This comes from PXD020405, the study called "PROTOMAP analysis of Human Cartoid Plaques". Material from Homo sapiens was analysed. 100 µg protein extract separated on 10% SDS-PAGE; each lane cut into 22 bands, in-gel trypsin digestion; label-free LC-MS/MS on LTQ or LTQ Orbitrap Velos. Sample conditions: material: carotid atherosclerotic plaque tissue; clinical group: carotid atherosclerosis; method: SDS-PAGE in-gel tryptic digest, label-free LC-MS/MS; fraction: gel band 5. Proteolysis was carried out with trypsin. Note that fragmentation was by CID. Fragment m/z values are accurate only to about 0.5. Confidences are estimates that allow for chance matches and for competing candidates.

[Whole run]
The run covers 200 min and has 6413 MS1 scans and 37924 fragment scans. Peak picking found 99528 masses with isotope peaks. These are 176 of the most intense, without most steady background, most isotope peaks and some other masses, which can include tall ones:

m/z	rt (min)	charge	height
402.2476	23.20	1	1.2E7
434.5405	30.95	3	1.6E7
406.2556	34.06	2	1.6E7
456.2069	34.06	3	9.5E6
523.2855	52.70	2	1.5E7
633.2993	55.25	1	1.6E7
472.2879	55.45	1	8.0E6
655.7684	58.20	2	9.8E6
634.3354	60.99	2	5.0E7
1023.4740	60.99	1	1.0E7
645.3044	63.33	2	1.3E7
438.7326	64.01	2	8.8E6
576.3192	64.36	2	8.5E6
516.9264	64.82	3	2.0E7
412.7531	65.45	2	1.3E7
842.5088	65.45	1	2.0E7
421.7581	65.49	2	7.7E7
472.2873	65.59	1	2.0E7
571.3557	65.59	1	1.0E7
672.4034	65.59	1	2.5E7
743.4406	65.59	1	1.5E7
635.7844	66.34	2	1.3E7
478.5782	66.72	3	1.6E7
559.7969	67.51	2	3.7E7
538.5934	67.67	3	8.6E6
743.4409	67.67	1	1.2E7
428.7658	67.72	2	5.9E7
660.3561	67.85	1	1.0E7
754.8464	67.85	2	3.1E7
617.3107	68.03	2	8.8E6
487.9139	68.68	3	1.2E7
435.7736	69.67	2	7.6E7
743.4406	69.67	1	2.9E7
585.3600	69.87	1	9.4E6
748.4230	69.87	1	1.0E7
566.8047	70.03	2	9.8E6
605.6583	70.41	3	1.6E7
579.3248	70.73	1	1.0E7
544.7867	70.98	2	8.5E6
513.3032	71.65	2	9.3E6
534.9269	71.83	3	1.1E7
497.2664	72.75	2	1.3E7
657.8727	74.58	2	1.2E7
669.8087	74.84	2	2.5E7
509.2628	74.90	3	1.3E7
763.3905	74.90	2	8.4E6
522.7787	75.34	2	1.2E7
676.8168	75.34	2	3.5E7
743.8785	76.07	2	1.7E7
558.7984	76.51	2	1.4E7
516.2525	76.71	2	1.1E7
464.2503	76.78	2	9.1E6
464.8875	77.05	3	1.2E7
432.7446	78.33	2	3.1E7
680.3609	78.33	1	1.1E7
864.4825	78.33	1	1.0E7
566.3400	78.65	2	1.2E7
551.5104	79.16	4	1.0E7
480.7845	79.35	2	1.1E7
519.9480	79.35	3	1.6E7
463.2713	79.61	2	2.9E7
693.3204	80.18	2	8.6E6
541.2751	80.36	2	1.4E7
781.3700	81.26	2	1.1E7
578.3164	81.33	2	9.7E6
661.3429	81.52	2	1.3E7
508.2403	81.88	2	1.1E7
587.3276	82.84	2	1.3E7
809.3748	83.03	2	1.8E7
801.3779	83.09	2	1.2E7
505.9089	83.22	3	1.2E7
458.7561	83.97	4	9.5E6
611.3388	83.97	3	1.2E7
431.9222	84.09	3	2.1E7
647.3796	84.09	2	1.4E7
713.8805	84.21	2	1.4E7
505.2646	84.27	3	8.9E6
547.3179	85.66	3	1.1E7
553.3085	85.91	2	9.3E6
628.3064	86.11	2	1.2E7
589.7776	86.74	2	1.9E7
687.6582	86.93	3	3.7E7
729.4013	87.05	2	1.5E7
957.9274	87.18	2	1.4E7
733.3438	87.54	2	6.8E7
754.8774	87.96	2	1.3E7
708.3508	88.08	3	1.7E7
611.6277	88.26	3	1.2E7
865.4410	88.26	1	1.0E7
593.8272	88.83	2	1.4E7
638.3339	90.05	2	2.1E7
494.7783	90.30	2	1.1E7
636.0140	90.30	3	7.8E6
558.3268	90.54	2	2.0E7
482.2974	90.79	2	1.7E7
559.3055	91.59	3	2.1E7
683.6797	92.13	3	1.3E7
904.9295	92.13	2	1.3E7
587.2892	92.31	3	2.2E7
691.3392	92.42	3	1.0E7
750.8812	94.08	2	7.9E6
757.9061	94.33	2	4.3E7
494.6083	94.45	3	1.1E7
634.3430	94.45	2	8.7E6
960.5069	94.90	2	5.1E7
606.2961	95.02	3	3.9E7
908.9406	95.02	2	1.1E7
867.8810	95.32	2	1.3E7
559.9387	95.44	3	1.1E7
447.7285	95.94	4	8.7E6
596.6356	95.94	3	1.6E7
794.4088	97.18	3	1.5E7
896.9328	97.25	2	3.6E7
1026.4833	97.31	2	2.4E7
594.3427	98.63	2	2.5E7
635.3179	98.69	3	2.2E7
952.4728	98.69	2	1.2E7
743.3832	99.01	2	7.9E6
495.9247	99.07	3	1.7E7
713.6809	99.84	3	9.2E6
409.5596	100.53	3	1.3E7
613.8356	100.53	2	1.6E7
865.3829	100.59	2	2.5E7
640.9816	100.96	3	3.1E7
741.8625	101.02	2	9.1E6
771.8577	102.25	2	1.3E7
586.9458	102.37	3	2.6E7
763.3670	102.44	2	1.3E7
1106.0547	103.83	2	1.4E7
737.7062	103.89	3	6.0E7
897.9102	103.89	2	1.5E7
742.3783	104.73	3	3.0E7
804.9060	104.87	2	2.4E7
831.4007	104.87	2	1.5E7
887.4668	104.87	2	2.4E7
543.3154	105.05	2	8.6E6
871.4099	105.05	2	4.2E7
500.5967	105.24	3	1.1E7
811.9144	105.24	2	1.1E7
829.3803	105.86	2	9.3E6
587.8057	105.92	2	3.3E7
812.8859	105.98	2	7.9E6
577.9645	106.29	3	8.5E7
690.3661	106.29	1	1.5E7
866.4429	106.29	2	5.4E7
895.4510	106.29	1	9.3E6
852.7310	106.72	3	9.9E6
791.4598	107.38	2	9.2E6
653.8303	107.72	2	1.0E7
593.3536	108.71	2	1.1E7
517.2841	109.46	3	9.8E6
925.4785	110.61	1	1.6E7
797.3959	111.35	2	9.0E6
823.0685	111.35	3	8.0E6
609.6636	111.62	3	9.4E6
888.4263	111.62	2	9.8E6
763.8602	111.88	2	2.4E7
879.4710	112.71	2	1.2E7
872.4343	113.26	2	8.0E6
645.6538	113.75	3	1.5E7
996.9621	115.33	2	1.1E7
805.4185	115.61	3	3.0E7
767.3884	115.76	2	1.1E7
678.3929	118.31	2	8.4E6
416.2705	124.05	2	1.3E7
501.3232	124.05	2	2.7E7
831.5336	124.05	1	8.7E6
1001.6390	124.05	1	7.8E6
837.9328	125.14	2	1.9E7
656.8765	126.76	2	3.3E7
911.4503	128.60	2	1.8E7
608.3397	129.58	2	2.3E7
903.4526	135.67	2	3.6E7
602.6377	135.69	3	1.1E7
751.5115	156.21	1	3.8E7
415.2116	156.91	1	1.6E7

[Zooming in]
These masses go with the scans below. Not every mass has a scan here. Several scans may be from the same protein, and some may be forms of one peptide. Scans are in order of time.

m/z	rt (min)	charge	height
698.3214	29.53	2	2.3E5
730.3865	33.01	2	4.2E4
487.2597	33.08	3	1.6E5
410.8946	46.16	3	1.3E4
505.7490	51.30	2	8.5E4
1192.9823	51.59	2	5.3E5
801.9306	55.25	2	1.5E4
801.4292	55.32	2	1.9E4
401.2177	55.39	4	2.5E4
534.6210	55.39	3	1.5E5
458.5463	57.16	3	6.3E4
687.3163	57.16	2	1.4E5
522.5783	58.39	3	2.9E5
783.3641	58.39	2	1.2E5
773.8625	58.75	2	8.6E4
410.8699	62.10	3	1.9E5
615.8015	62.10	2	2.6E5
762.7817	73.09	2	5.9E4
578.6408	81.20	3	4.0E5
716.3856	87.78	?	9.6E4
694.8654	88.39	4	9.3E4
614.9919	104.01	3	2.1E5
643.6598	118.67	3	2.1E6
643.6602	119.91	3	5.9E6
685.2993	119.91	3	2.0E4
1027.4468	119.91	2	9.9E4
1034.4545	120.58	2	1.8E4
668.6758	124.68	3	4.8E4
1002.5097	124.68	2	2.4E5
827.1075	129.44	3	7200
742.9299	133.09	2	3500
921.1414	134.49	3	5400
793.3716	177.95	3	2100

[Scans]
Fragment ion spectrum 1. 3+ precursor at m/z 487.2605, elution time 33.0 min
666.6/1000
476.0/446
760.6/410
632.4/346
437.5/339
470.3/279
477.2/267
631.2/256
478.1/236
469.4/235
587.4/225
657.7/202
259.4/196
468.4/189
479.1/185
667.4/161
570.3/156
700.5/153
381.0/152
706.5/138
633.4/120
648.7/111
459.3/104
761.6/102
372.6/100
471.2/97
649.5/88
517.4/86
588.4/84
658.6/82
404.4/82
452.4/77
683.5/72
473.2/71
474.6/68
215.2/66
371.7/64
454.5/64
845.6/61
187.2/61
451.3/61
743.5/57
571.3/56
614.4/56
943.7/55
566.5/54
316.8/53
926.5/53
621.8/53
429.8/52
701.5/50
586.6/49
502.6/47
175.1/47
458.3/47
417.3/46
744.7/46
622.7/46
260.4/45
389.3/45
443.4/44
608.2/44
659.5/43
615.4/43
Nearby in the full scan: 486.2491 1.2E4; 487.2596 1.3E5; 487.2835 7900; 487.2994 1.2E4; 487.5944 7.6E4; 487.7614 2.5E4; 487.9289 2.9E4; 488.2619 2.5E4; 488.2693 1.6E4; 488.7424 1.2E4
Putative IDs:
1. KAEEELQDIKEK 99%
Source protein: Filamin A-interacting protein 1-like (FILIP1L, Q4L180)
Assignments: y_11²⁺ = 666.6, y_6 = 760.6, y_5 = 632.4, y_7²⁺ = 437.5, y_10²⁺ = 631.2, b_5 = 587.4, b_11²⁺ or y_11-H2O²⁺ = 657.7, b_5-NH3 = 570.3, b_6 = 700.5, y_6²⁺ = 381.0, y_5 isotope = 633.4, y_6 isotope = 761.6, y_4 = 517.4, b_5 isotope = 588.4, y_3 = 404.4, b_5-NH3 isotope = 571.3, y_5-H2O = 614.4, b_8 = 943.7, y_9²⁺ = 566.5, y_5²⁺ = 316.8, b_6 isotope = 701.5, b_4 = 458.3

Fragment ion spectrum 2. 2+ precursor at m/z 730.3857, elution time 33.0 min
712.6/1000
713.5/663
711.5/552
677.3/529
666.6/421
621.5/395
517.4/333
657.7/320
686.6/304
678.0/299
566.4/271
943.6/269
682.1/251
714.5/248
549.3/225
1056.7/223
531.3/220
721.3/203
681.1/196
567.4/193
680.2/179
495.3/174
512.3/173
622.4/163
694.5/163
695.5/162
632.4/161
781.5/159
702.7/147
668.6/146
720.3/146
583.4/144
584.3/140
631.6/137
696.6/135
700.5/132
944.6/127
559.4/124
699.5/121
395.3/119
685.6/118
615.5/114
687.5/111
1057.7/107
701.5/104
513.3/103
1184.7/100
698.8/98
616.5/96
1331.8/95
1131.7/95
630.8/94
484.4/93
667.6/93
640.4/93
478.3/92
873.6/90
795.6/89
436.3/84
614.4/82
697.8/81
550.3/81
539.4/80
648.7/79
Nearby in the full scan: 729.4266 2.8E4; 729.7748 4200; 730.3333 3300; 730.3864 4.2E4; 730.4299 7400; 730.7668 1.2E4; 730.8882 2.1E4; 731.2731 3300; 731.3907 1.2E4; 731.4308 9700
Same neutral mass as scan 1, at another charge and at about the same time. The peaks in common include scan 1's b_6, b_8, y_4, y_5, y_9²⁺ and y_11²⁺.
Putative IDs:
1. KAEEELQDIKEK 99%
Source protein: Filamin A-interacting protein 1-like (FILIP1L, Q4L180)
Assignments: y_11²⁺ = 666.6, y_4 = 517.4, b_11²⁺ or y_11-H2O²⁺ = 657.7, y_9²⁺ = 566.4, b_8 = 943.6, b_9 = 1056.7, y_5 = 632.4, b_6 = 700.5, b_8 isotope = 944.6, a_5 = 559.4, y_5-NH3 = 615.5, b_9 isotope = 1057.7, b_10 = 1184.7, y_11 = 1331.8, y_9 = 1131.7, y_7 = 873.6, y_5-H2O = 614.4, b_11-H2O²⁺ = 648.7

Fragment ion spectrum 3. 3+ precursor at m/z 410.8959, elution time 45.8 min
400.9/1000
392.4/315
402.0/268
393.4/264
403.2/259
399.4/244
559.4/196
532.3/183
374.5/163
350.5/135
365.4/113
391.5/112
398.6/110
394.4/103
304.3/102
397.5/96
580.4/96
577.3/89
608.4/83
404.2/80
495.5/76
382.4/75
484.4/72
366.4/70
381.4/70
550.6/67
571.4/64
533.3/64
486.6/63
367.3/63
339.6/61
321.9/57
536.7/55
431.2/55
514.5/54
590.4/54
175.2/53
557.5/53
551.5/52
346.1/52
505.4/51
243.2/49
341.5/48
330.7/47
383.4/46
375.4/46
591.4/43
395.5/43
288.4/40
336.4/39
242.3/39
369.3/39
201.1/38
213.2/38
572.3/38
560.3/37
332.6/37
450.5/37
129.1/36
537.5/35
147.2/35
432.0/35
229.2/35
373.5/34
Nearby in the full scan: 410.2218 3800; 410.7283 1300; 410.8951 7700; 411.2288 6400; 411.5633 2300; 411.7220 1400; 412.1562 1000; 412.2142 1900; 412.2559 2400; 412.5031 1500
Putative IDs:
1. IKELSQEVER 99%
Source protein: Filamin A-interacting protein 1-like (FILIP1L, Q4L180)
Assignments: y_9²⁺ = 559.4, y_4 = 532.3, y_6²⁺ = 374.5, b_6²⁺ = 350.5, y_6-H2O²⁺ = 365.4, y_2 = 304.3, b_4 = 484.4, b_5 = 571.4, y_4 isotope = 533.3, y_1 = 175.2, b_2 = 242.3

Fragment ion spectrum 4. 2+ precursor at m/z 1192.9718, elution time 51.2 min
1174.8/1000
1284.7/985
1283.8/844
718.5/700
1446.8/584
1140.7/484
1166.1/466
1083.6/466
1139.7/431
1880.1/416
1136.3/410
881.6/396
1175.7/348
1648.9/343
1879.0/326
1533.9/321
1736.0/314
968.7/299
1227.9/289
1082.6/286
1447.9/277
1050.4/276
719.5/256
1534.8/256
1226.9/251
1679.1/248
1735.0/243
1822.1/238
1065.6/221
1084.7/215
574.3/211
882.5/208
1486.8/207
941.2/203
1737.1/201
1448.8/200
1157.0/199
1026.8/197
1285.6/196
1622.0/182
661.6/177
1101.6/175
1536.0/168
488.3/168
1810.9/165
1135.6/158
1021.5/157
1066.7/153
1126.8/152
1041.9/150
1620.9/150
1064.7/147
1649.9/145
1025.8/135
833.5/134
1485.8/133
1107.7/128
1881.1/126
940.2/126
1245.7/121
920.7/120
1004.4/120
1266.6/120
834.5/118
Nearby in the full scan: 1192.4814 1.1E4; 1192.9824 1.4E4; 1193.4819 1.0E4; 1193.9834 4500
Putative IDs:
1. GGGGGGYGSGGSSYGSGGGSYGSGGGGGGGR at M+1 90%
Source protein: Keratin, type II cytoskeletal 1 (KRT1, P04264) (or a close relative), a common contaminant
Assignments: b_17-H2O = 1284.7, y_17 = 1283.8, y_10 = 718.5, y_18 = 1446.8, b_15-H2O = 1140.7, b_14-H2O = 1083.6, y_15 = 1139.7, y_24 isotope = 1880.1, y_11 = 881.6, b_21-H2O = 1648.9, y_24 = 1879.0, y_19 = 1533.9, y_22 isotope = 1736.0, y_12 = 968.7, y_14 = 1082.6, y_18 isotope = 1447.9, y_26²⁺ = 1050.4, y_10 isotope = 719.5, y_19 isotope = 1534.8, y_22 = 1735.0, y_23 = 1822.1, y_14-NH3 = 1065.6, b_14-H2O isotope = 1084.7, y_8 = 574.3, y_11 isotope = 882.5, b_17-H2O isotope = 1285.6, y_20 isotope = 1622.0, y_9 = 661.6, b_14 = 1101.6, b_7-H2O = 488.3, b_23 = 1810.9, y_29²⁺ = 1135.6, y_25²⁺ = 1021.5, y_14-NH3 isotope = 1066.7, y_29-H2O²⁺ = 1126.8, y_20 = 1620.9, b_21-H2O isotope = 1649.9, y_13 = 1025.8, b_12-H2O = 833.5, b_20-H2O = 1485.8, y_24²⁺ = 940.2, b_16 = 1245.7, b_13-H2O = 920.7

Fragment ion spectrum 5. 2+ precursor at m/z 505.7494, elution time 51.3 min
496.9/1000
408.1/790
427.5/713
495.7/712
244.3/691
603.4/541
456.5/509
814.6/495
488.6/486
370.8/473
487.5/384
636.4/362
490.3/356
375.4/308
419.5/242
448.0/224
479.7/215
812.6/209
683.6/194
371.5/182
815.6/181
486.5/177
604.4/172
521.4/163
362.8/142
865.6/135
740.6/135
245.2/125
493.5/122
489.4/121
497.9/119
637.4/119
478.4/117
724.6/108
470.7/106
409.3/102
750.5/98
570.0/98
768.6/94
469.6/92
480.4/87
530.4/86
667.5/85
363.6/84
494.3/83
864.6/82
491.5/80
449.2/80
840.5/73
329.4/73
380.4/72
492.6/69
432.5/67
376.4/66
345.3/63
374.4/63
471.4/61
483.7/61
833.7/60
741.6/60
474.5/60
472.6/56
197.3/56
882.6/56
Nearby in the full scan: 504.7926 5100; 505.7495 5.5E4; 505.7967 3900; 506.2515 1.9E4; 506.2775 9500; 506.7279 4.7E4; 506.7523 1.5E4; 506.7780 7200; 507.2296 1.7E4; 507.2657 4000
Putative IDs:
1. LM(ox)NDIFNK 65%
Source protein: Coatomer subunit beta (COPB1, P53618), if the peptide is right
Assignments: p-H2O²⁺ = 496.9, y_3 = 408.1, b_5 = 603.4, y_5 = 636.4, b_4 = 490.3, b_3 = 375.4, b_5 isotope = 604.4, y_4 = 521.4, y_5 isotope = 637.4, y_3 isotope = 409.3, y_6 or b_6 = 750.5, b_7 = 864.6, b_4 isotope = 491.5, b_3 isotope = 376.4

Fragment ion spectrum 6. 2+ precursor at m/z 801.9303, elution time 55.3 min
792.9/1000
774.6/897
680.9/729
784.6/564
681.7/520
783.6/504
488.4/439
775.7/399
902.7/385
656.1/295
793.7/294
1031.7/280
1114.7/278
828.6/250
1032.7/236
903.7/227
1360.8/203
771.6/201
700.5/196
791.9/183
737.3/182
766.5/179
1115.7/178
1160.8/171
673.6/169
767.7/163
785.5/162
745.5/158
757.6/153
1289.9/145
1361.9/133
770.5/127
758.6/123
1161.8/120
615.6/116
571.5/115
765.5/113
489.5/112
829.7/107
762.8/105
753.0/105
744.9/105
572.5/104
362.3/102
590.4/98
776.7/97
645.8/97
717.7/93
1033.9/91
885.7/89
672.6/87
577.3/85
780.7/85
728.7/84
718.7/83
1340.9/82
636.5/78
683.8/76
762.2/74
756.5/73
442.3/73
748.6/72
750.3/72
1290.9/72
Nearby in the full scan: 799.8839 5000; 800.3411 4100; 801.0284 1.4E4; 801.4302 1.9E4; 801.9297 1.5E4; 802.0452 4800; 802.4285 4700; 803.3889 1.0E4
Putative IDs:
1. LKAEEEKGNDLLSR at M+1 99%
Source protein: Filamin A-interacting protein 1-like (FILIP1L, Q4L180)
Assignments: p-H2O²⁺ = 792.9, y_7 = 774.6, y_12²⁺ = 680.9, y_4 = 488.4, y_7 isotope = 775.7, y_8 = 902.7, y_9 = 1031.7, b_10 = 1114.7, b_7 = 828.6, y_8 isotope = 903.7, y_12 = 1360.8, b_6 = 700.5, b_10 isotope = 1115.7, y_10 = 1160.8, y_7-NH3 = 757.6, y_11 = 1289.9, y_12 isotope = 1361.9, y_10 isotope = 1161.8, b_5 = 571.5, y_4 isotope = 489.5, b_7 isotope = 829.7, y_11²⁺ = 645.8, y_6 = 717.7, b_8 = 885.7, b_12 = 1340.9, y_11-H2O²⁺ = 636.5, y_7-H2O = 756.5, b_4 = 442.3, y_11 isotope = 1290.9

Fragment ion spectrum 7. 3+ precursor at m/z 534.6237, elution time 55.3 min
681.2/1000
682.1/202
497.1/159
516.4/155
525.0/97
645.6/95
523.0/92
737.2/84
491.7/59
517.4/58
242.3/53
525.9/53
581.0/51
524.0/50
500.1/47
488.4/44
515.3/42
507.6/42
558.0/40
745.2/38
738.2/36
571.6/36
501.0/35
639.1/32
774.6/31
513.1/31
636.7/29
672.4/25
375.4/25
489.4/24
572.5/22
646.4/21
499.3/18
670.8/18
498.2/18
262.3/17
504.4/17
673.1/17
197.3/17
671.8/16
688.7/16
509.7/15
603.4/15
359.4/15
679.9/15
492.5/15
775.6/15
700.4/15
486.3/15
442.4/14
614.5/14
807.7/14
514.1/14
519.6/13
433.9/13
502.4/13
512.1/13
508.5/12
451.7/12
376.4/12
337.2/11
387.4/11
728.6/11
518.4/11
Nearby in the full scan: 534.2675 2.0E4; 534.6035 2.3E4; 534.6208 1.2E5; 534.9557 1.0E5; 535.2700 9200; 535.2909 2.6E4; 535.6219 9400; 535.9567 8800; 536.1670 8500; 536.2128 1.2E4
Putative IDs:
1. LKAEEEKGNDLLSR 99%
Source protein: Filamin A-interacting protein 1-like (FILIP1L, Q4L180)
Assignments: y_12²⁺ = 681.2, y_13³⁺ = 497.1, y_9²⁺ = 516.4, y_11²⁺ = 645.6, b_2 = 242.3, y_10²⁺ = 581.0, y_4 = 488.4, b_10²⁺ = 558.0, y_13²⁺ = 745.2, b_5 = 571.6, y_7 = 774.6, y_3 = 375.4, y_7 isotope = 775.6

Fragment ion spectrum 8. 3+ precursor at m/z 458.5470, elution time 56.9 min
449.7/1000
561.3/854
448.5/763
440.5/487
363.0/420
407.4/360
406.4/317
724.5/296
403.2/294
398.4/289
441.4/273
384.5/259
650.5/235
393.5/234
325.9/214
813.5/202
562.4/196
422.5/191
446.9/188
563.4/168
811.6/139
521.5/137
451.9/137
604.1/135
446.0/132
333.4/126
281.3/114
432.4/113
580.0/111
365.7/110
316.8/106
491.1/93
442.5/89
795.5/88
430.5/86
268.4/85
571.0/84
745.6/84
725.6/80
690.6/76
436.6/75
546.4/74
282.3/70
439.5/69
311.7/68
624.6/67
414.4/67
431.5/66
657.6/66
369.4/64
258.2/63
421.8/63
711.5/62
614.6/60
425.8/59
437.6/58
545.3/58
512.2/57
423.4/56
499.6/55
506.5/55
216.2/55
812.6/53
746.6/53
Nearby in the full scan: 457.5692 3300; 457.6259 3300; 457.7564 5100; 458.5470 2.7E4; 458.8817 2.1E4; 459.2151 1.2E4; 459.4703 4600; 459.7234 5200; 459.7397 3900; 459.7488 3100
Putative IDs:
1. SKSEMSYIDGEK 99%
Source protein: Sorbin and SH3 domain-containing protein 1 (SORBS1, Q9BX66)
Assignments: y_5 = 561.3, y_4 = 448.5, y_6²⁺ = 363.0, b_7²⁺ = 407.4, y_7²⁺ = 406.4, y_6 = 724.5, b_6 = 650.5, b_6²⁺ = 325.9, b_7 = 813.5, y_5 isotope = 562.4, y_7 = 811.6, b_9²⁺ = 521.5, y_3 = 333.4, y_5²⁺ = 281.3, b_4 = 432.4, y_10²⁺ = 580.0, b_6-H2O²⁺ = 316.8, b_7-H2O = 795.5, y_6 isotope = 725.6, b_5-NH3 = 546.4, b_4-H2O = 414.4, b_11²⁺ = 614.6, b_2 = 216.2, y_7 isotope = 812.6

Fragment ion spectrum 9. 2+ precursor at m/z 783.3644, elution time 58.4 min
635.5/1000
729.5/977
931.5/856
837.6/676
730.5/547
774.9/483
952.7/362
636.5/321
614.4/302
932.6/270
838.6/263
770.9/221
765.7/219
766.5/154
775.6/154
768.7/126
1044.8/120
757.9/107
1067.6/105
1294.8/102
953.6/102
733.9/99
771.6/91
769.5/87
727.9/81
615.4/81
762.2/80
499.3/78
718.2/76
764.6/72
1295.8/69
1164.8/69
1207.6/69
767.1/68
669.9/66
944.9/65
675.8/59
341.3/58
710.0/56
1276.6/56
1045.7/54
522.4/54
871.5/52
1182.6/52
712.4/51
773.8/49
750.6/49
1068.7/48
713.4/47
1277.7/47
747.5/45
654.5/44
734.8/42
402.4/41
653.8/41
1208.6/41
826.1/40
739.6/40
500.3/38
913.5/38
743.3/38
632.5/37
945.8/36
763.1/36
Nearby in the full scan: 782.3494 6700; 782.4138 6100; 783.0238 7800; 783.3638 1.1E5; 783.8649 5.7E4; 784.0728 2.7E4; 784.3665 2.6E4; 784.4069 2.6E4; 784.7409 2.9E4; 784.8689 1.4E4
Putative IDs:
1. LNRDDDSDLYSPR 99%
Source protein: a variant or close relative of Sorbin and SH3 domain-containing protein 1 (SORBS1, Q9BX66)
Assignments: y_5 = 635.5, b_6 = 729.5, b_8 = 931.5, y_7 = 837.6, b_6 isotope = 730.5, y_8 = 952.7, y_5 isotope = 636.5, b_5 = 614.4, b_8 isotope = 932.6, y_7 isotope = 838.6, b_9 = 1044.8, y_9 = 1067.6, b_11 = 1294.8, y_8 isotope = 953.6, b_5 isotope = 615.4, b_4 = 499.3, b_11 isotope = 1295.8, y_10-H2O = 1164.8, b_10 = 1207.6, y_3-H2O = 341.3, b_11-H2O = 1276.6, b_9 isotope = 1045.7, y_4 = 522.4, y_10 = 1182.6, b_6-NH3 = 712.4, y_6 = 750.6, y_9 isotope = 1068.7, b_10 isotope = 1208.6, b_8-H2O = 913.5

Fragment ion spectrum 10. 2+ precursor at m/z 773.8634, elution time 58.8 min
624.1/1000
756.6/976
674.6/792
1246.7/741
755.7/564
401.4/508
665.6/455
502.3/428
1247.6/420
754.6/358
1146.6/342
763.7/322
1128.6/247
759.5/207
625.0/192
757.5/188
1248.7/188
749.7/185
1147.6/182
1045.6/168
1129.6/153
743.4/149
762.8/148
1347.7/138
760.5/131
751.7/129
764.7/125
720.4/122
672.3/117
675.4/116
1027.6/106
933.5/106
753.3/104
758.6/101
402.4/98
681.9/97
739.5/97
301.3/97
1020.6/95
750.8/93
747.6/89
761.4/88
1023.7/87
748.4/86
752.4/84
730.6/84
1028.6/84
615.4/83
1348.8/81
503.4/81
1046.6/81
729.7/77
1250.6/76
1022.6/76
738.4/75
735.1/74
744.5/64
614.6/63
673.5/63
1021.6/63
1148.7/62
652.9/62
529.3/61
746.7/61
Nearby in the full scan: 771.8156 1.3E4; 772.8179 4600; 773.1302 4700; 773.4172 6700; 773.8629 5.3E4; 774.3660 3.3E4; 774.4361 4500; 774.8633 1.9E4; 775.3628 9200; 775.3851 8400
Putative IDs:
1. AQTPESC(pam)GSLTPER 90%
Source protein: Filamin A-interacting protein 1-like (FILIP1L, Q4L180)
Assignments: y_11²⁺ = 624.1, y_12²⁺ = 674.6, y_11 = 1246.7, y_3 = 401.4, y_4 = 502.3, y_11 isotope = 1247.6, b_11 = 1146.6, b_11-H2O = 1128.6, y_7 = 759.5, b_11 isotope = 1147.6, b_10 = 1045.6, y_12 = 1347.7, y_7 isotope = 760.5, b_10-H2O = 1027.6, y_8 = 933.5, y_3 isotope = 402.4, b_3 = 301.3, y_9 = 1020.6, b_10-H2O isotope = 1028.6, y_5 = 615.4, y_12 isotope = 1348.8, y_4 isotope = 503.4, b_10 isotope = 1046.6, y_13²⁺ = 738.4, y_9 isotope = 1021.6

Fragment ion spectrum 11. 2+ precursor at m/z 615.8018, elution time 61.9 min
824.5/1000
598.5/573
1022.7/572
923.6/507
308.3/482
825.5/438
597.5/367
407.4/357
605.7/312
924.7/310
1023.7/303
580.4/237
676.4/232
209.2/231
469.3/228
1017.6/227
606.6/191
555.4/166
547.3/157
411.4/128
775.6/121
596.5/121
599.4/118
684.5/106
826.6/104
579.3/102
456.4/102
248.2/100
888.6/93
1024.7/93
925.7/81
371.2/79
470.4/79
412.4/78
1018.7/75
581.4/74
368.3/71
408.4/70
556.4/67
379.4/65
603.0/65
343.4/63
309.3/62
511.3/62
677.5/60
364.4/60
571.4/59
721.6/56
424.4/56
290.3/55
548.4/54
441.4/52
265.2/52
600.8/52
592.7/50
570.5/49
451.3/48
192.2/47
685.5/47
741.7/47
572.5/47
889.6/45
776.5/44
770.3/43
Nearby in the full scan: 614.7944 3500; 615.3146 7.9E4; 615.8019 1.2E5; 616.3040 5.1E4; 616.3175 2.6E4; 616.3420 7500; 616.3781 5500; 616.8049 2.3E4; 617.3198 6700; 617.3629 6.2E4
Putative IDs:
1. NVELVEGEEGR 90%
Source protein: Hexokinase-2 (HK2, P52789)
Assignments: y_6 = 676.4, y_9 = 1017.6, b_5 = 555.4, y_5 = 547.3, y_7 = 775.6, b_6 = 684.5, b_4 = 456.4, y_8 = 888.6, y_9 isotope = 1018.7, b_5 isotope = 556.4, y_6 isotope = 677.5, y_5 isotope = 548.4, b_6 isotope = 685.5, y_8 isotope = 889.6, y_7 isotope = 776.5

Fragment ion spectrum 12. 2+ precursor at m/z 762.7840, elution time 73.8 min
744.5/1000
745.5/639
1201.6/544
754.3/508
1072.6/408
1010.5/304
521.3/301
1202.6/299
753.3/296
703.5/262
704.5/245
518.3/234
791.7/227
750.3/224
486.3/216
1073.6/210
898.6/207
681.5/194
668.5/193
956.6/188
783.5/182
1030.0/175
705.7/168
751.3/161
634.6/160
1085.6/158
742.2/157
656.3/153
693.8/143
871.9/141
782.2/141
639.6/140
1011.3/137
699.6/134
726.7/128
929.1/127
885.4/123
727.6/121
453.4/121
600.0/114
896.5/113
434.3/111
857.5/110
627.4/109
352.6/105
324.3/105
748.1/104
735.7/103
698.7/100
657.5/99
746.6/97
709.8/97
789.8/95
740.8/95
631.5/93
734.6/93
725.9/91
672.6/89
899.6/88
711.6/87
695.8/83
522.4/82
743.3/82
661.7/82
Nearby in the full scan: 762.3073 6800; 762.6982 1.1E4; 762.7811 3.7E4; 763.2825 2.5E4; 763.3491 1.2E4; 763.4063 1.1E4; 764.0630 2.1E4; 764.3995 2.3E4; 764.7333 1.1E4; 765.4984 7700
Putative IDs:
1. YC(cam)EC(pam)DDFSC(cam)VR 90%
Source protein: Integrin beta-3 (ITGB3, P05106)
Assignments: y_9 = 1201.6, p-H2O²⁺ = 754.3, y_8 = 1072.6, y_4 = 521.3, y_9 isotope = 1202.6, y_8 isotope = 1073.6, y_7 = 898.6, y_10²⁺ = 681.5, y_5 = 668.5, y_6 = 783.5, b_3 = 453.4, y_3 = 434.3, b_6 = 857.5, b_4 = 627.4, b_2 = 324.3, y_7 isotope = 899.6, y_4 isotope = 522.4

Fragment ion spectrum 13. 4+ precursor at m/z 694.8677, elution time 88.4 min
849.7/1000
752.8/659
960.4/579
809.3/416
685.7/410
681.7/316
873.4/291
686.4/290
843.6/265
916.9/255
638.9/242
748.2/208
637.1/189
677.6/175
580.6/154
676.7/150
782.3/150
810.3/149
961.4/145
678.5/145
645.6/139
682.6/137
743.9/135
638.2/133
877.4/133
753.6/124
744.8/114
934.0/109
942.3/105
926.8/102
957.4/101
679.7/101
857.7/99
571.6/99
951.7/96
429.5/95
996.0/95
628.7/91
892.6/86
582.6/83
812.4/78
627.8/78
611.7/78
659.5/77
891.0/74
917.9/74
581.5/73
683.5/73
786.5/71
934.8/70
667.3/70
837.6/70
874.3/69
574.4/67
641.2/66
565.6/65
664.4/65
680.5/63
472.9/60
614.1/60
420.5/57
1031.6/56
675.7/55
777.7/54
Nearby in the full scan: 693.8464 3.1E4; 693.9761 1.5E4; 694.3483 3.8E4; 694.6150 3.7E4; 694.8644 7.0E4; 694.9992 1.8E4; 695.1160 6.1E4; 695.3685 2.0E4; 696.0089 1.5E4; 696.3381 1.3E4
Putative IDs:
1. TEDKLQAASSQLQVEQNKVTTVTEK at M+1 45%
2. TEDKLQAASSQLQ(deam)VEQNKVTTVTEK 25%
3. TEDKLQAASSQLQVEQN(deam)KVTTVTEK 15%
4. TEDKLQAASSQ(deam)LQVEQNKVTTVTEK 10%
The 1 Da shift has two readings: isotope or deamidation.
Source protein: Filamin A-interacting protein 1-like (FILIP1L, Q4L180)
Assignments under the best match: y_13²⁺ = 752.8, y_17²⁺ = 960.4, y_14²⁺ = 809.3, y_15²⁺ = 873.4, y_16²⁺ = 916.9, y_11²⁺ = 638.9, b_12²⁺ = 637.1, b_24³⁺ = 877.4, b_8²⁺ = 429.5, y_18²⁺ = 996.0, y_15³⁺ = 582.6, b_7 = 786.5, y_10²⁺ = 574.4

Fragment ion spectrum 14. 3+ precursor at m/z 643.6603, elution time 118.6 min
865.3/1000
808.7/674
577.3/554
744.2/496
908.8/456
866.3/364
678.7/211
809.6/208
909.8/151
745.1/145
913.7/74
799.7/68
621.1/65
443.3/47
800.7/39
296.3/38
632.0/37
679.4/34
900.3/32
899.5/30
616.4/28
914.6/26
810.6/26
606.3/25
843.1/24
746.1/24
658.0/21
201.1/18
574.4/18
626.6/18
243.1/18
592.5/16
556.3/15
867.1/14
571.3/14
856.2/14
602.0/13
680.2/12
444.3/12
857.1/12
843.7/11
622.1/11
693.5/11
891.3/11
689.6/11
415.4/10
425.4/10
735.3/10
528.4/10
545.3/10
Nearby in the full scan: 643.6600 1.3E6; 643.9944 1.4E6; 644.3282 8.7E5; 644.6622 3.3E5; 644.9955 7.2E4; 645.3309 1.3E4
Putative IDs:
1. QAEEQVEAARKDLDQAK 90%
Source protein: Helicase SRCAP (SRCAP, Q6ZRS2)
Assignments: y_15²⁺ = 865.3, y_15³⁺ = 577.3, b_12²⁺ = 678.7, b_11²⁺ = 621.1

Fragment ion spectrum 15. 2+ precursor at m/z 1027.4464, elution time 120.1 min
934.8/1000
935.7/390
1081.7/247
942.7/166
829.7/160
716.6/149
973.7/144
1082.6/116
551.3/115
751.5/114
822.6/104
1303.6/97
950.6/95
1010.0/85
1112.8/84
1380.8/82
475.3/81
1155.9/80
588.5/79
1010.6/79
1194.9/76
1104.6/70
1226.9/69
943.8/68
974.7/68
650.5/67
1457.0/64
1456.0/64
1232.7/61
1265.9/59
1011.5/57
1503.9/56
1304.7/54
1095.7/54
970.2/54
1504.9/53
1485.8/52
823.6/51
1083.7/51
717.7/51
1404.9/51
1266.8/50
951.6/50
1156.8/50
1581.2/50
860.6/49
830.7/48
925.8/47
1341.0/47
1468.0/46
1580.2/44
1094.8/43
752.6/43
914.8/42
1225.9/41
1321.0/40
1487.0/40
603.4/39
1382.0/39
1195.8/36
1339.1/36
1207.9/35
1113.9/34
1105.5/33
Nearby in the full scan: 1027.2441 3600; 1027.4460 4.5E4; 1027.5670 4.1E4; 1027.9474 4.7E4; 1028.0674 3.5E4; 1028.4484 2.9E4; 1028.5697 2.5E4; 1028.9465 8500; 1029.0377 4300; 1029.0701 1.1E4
Putative IDs:
1. DAPEGGFDAIMQATVC(cam)DEK 99%
Source protein: Integrin beta-3 (ITGB3, P05106)
Assignments: y_17²⁺ = 934.8, y_9 = 1081.7, b_10 = 973.7, y_9 isotope = 1082.6, y_4 = 551.3, y_6 = 751.5, y_7 = 822.6, b_13 = 1303.6, y_8 = 950.6, y_12 = 1380.8, y_10 = 1194.9, b_11 = 1104.6, b_10 isotope = 974.7, y_5 = 650.5, b_12 = 1232.7, y_11 = 1265.9, b_15 = 1503.9, b_13 isotope = 1304.7, y_18²⁺ = 970.2, b_15 isotope = 1504.9, b_15-H2O = 1485.8, y_7 isotope = 823.6, b_14 = 1404.9, y_11 isotope = 1266.8, y_8 isotope = 951.6, b_9 = 860.6, y_6 isotope = 752.6, b_15-H2O isotope = 1487.0, y_12 isotope = 1382.0, y_10 isotope = 1195.8, b_11 isotope = 1105.5

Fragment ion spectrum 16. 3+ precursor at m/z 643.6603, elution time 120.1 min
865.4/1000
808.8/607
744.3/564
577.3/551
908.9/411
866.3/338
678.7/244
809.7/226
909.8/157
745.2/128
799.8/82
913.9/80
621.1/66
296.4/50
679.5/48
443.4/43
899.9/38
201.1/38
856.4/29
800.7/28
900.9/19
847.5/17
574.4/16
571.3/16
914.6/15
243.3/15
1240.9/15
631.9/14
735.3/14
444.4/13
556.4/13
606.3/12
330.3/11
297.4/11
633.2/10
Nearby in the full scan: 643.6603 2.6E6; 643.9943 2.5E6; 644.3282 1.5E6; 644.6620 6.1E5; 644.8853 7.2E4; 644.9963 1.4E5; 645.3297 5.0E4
Same precursor as scan 14, but 2 min later. The peaks in common include scan 14's b_11²⁺, b_12²⁺, y_15²⁺ and y_15³⁺.
Putative IDs:
1. QAEEQVEAARKDLDQAK 99%
Source protein: Helicase SRCAP (SRCAP, Q6ZRS2)
Assignments: y_15²⁺ = 865.4, y_15³⁺ = 577.3, b_12²⁺ = 678.7, b_11²⁺ = 621.1, y_2-NH3 = 201.1

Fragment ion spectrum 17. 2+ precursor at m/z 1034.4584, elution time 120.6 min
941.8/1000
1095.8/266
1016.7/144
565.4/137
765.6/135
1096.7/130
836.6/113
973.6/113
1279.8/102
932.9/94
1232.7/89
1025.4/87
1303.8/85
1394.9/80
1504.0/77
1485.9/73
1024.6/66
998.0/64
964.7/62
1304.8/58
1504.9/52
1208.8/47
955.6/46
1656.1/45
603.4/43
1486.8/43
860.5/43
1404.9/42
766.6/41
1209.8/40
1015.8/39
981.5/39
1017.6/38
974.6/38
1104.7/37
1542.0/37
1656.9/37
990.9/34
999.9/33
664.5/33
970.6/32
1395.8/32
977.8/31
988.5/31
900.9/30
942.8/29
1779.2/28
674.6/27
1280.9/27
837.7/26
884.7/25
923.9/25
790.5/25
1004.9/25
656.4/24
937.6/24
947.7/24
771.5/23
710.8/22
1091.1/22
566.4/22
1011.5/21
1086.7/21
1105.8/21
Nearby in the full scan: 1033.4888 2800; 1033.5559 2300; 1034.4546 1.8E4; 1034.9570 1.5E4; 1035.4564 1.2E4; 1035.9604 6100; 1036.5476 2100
Compared with scan 15, this peptide measures about 14.02 Da heavier. Recurring here: scan 15's b_9, b_10, b_11, b_12, b_13, b_14 and b_15. Shifted by that mass: that scan's y_4 to 565.4, y_5 to 664.5, y_6 to 765.6, y_7 to 836.6, y_8 to 964.7.
Putative IDs:
1. DAPEGGFDAIMQATVC(pam)DEK 70%
Source protein: Integrin beta-3 (ITGB3, P05106), if the peptide is right
Assignments: y_17²⁺ = 941.8, y_9 = 1095.8, y_4 = 565.4, y_6 = 765.6, y_9 isotope = 1096.7, y_7 = 836.6, b_10 = 973.6, y_11 = 1279.8, b_12 = 1232.7, p-H2O²⁺ = 1025.4, b_13 = 1303.8, y_12 = 1394.9, b_15 = 1504.0, b_15-H2O = 1485.9, y_8 = 964.7, b_13 isotope = 1304.8, b_15 isotope = 1504.9, y_10 = 1208.8, b_10-H2O = 955.6, y_15 = 1656.1, b_9 = 860.5, b_14 = 1404.9, y_6 isotope = 766.6, y_10 isotope = 1209.8, b_10 isotope = 974.6, b_11 = 1104.7, y_13 = 1542.0, y_5 = 664.5, y_12 isotope = 1395.8, b_7 = 674.6, y_11 isotope = 1280.9, y_7 isotope = 837.7, b_7-H2O = 656.4, y_8-NH3 = 947.7, y_4 isotope = 566.4, b_11-H2O = 1086.7, b_11 isotope = 1105.8

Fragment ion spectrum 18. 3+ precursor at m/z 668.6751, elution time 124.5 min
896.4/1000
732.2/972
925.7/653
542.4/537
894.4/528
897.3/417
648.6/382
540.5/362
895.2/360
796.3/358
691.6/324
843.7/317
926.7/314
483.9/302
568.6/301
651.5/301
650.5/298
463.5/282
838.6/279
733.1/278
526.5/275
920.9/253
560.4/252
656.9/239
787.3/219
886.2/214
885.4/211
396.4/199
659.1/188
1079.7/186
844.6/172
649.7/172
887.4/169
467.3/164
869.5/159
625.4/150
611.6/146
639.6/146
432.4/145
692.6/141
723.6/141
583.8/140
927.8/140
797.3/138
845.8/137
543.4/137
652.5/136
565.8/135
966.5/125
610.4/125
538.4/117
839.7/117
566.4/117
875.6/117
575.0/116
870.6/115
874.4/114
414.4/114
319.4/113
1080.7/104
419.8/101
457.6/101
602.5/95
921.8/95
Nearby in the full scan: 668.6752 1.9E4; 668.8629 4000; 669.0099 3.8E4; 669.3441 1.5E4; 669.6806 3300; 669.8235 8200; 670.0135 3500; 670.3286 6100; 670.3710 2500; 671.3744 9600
Putative IDs:
1. NVTVQPDDPISFMQLTAK 99%
Source protein: Coatomer subunit beta (COPB1, P53618)
Assignments: y_16²⁺ = 896.4, y_13²⁺ = 732.2, y_8 = 925.7, b_5 = 542.4, b_16²⁺ = 894.4, b_12-H2O²⁺ = 648.6, b_10²⁺ = 540.5, y_14²⁺ = 796.3, y_6 = 691.6, b_15²⁺ = 843.7, y_8 isotope = 926.7, b_9²⁺ = 483.9, y_10²⁺ = 568.6, y_7 = 838.6, y_5 = 560.4, b_14²⁺ or y_14-H2O²⁺ = 787.3, b_4-H2O = 396.4, b_10 = 1079.7, b_8 = 869.5, b_6 = 639.6, y_4 = 432.4, y_6 isotope = 692.6, b_5 isotope = 543.4, b_9 = 966.5, y_7 isotope = 839.7, b_4 = 414.4, y_3 = 319.4, b_10 isotope = 1080.7

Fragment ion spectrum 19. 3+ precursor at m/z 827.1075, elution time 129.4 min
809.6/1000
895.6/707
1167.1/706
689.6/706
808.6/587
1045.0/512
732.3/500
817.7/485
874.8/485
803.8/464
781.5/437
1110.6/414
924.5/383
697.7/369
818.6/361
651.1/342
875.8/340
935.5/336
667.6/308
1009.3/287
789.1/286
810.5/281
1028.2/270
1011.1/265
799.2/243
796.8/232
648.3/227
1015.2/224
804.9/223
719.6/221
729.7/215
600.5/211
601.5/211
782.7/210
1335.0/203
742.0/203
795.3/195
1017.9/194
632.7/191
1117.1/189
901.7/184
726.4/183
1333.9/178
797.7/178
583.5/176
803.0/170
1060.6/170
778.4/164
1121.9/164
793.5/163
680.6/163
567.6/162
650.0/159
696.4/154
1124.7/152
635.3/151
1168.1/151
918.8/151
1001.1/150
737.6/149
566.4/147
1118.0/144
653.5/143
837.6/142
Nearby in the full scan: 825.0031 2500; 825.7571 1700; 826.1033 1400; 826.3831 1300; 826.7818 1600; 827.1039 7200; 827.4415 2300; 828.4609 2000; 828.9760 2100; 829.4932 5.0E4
Putative IDs: unknown

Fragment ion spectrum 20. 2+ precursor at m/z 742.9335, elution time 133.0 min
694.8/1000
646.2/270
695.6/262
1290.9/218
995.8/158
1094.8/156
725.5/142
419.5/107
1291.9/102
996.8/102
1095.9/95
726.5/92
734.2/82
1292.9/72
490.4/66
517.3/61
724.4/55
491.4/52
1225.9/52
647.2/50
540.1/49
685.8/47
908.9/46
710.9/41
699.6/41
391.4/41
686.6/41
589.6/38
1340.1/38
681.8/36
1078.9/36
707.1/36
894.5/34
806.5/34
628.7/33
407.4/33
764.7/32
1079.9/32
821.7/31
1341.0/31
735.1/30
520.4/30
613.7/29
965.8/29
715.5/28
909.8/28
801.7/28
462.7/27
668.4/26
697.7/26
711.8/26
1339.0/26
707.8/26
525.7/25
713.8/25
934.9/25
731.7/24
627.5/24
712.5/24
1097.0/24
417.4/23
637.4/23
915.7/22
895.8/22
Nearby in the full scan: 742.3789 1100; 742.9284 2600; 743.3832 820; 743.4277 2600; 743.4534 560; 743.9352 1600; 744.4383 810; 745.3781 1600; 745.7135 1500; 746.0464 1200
Putative IDs:
1. PPPVVSSGPFLFIK 99%
Source protein: Neuropilin-1 (NRP1, O14786)
Assignments: y_13²⁺ = 694.8, y_12²⁺ = 646.2, y_12 = 1290.9, y_9 = 995.8, y_10 = 1094.8, y_12 isotope = 1291.9, y_9 isotope = 996.8, y_10 isotope = 1095.9, p-H2O²⁺ = 734.2, b_5 = 490.4, b_12 = 1225.9, b_4 = 391.4, b_11 = 1078.9, y_3 = 407.4, y_6 = 764.7, y_7 = 821.7, y_4 = 520.4, b_13 = 1339.0

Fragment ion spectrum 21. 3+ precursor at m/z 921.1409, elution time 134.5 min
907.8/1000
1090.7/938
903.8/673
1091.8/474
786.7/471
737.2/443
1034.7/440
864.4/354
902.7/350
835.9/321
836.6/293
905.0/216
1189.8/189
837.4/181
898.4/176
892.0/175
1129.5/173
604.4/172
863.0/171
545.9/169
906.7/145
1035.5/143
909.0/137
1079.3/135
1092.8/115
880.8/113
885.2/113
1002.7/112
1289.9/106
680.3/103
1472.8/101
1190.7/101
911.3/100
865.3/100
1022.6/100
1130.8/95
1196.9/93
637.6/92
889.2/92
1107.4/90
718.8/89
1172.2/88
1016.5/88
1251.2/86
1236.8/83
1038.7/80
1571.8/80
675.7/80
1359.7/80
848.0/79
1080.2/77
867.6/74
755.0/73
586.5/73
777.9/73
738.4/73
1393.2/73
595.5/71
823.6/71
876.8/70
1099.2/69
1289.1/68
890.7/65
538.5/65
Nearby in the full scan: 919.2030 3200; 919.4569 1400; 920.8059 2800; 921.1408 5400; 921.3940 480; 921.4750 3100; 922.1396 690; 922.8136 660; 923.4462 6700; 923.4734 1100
Putative IDs:
1. SQDATSSSAAQPEVIVVPLYLVNTDR at M+1 90%
Source protein: Sorbin and SH3 domain-containing protein 1 (SORBS1, Q9BX66)
Assignments: y_9 = 1090.7, y_9 isotope = 1091.8, b_16²⁺ = 786.7, b_15²⁺ = 737.2, b_11 = 1034.7, y_15²⁺ = 864.4, b_17²⁺ = 835.9, y_10 = 1189.8, y_5 = 604.4, y_9²⁺ = 545.9, b_11 isotope = 1035.5, b_21²⁺ = 1079.3, y_7 = 880.8, b_14²⁺ = 680.3, b_15 = 1472.8, y_10 isotope = 1190.7, b_20²⁺ = 1022.6, b_11-H2O = 1016.5, b_16 = 1571.8, b_14 = 1359.7, y_5-H2O = 586.5, y_10²⁺ = 595.5, y_11 = 1289.1

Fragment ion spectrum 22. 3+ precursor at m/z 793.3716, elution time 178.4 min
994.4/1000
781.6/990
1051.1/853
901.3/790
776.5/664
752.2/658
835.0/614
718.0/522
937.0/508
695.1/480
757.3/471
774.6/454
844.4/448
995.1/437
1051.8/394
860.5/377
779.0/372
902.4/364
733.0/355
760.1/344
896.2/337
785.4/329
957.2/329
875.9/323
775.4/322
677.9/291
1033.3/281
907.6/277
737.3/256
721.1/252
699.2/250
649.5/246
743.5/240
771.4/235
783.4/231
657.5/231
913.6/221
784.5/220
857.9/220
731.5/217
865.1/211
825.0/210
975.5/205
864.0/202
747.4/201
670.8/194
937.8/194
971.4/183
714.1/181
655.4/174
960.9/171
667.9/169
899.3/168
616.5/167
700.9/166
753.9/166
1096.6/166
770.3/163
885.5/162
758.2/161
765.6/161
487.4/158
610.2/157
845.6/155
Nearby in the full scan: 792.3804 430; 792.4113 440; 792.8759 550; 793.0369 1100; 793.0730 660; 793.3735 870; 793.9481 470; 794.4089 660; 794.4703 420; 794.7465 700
Putative IDs:
1. RAAYLNMSEDPSHPSM(ox)ALNTR at M+1 50%
2. RAAYLNMSEDPSHPSM(ox)ALN(deam)TR 20%
3. RAAYLNM(ox)SEDPSHPSMALNTR at M+1 10%
4. RAAYLN(deam)MSEDPSHPSM(ox)ALNTR 10%
Source protein: Chromodomain-helicase-DNA-binding protein 4 (CHD4, Q14839)
Assignments under the best match: b_18²⁺ = 994.4, b_19²⁺ = 1051.8, b_14²⁺ = 785.4

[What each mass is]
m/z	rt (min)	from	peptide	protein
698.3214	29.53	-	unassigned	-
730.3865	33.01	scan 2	KAEEELQDIKEK	FILIP1L
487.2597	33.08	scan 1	KAEEELQDIKEK	FILIP1L
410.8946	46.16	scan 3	IKELSQEVER	FILIP1L
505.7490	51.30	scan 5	LM(ox)NDIFNK (uncertain)	COPB1, if the peptide is right
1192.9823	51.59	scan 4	GGGGGGYGSGGSSYGSGGGSYGSGGGGGGGR at M+1	KRT1 (or a close relative), a contaminant
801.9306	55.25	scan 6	LKAEEEKGNDLLSR at M+1	FILIP1L
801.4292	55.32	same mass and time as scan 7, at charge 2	LKAEEEKGNDLLSR	FILIP1L
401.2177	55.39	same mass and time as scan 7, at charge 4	LKAEEEKGNDLLSR	FILIP1L
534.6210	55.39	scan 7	LKAEEEKGNDLLSR	FILIP1L
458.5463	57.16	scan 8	SKSEMSYIDGEK	SORBS1
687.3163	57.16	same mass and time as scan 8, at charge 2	SKSEMSYIDGEK	SORBS1
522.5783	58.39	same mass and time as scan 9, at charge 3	LNRDDDSDLYSPR	a variant or close relative of SORBS1
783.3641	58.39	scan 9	LNRDDDSDLYSPR	a variant or close relative of SORBS1
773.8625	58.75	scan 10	AQTPESC(pam)GSLTPER	FILIP1L
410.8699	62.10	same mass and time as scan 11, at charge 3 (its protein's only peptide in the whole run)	NVELVEGEEGR	HK2 (rests on one peptide)
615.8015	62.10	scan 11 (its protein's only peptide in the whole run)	NVELVEGEEGR	HK2 (rests on one peptide)
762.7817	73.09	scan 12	YC(cam)EC(pam)DDFSC(cam)VR	ITGB3
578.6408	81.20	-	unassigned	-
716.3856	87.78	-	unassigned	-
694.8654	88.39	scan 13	TEDKLQAASSQLQVEQNKVTTVTEK at M+1 (uncertain)	FILIP1L
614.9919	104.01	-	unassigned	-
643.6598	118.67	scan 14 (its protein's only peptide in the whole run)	QAEEQVEAARKDLDQAK	SRCAP (rests on one peptide)
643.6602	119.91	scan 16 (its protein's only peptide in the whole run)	QAEEQVEAARKDLDQAK	SRCAP (rests on one peptide)
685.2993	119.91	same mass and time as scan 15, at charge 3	DAPEGGFDAIMQATVC(cam)DEK	ITGB3
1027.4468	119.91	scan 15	DAPEGGFDAIMQATVC(cam)DEK	ITGB3
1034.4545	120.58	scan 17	DAPEGGFDAIMQATVC(pam)DEK (uncertain)	ITGB3, if the peptide is right
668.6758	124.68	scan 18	NVTVQPDDPISFMQLTAK	COPB1
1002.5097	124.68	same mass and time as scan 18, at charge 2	NVTVQPDDPISFMQLTAK	COPB1
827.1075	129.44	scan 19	unassigned	-
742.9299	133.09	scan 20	PPPVVSSGPFLFIK	NRP1
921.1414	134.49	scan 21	SQDATSSSAAQPEVIVVPLYLVNTDR at M+1	SORBS1
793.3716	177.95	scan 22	RAAYLNMSEDPSHPSM(ox)ALNTR at M+1 (modification uncertain)	CHD4

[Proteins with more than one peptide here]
- Scans 1, 2, 3, 6, 7, 10 and 13: 5 peptides of Filamin A-interacting protein 1-like (FILIP1L, Q4L180). These scans cover residues 346-357, 514-538, 571-584, 625-634 and 984-997 of its 1135 residues.
- Scans 8, 9 and 21: 3 peptides of Sorbin and SH3 domain-containing protein 1 (SORBS1, Q9BX66) or of its close relatives.
- Scans 12 and 15: 2 peptides of Integrin beta-3 (ITGB3, P05106). These scans cover residues 243-261 and 546-556 of its 788 residues. Scan 17 may belong here too.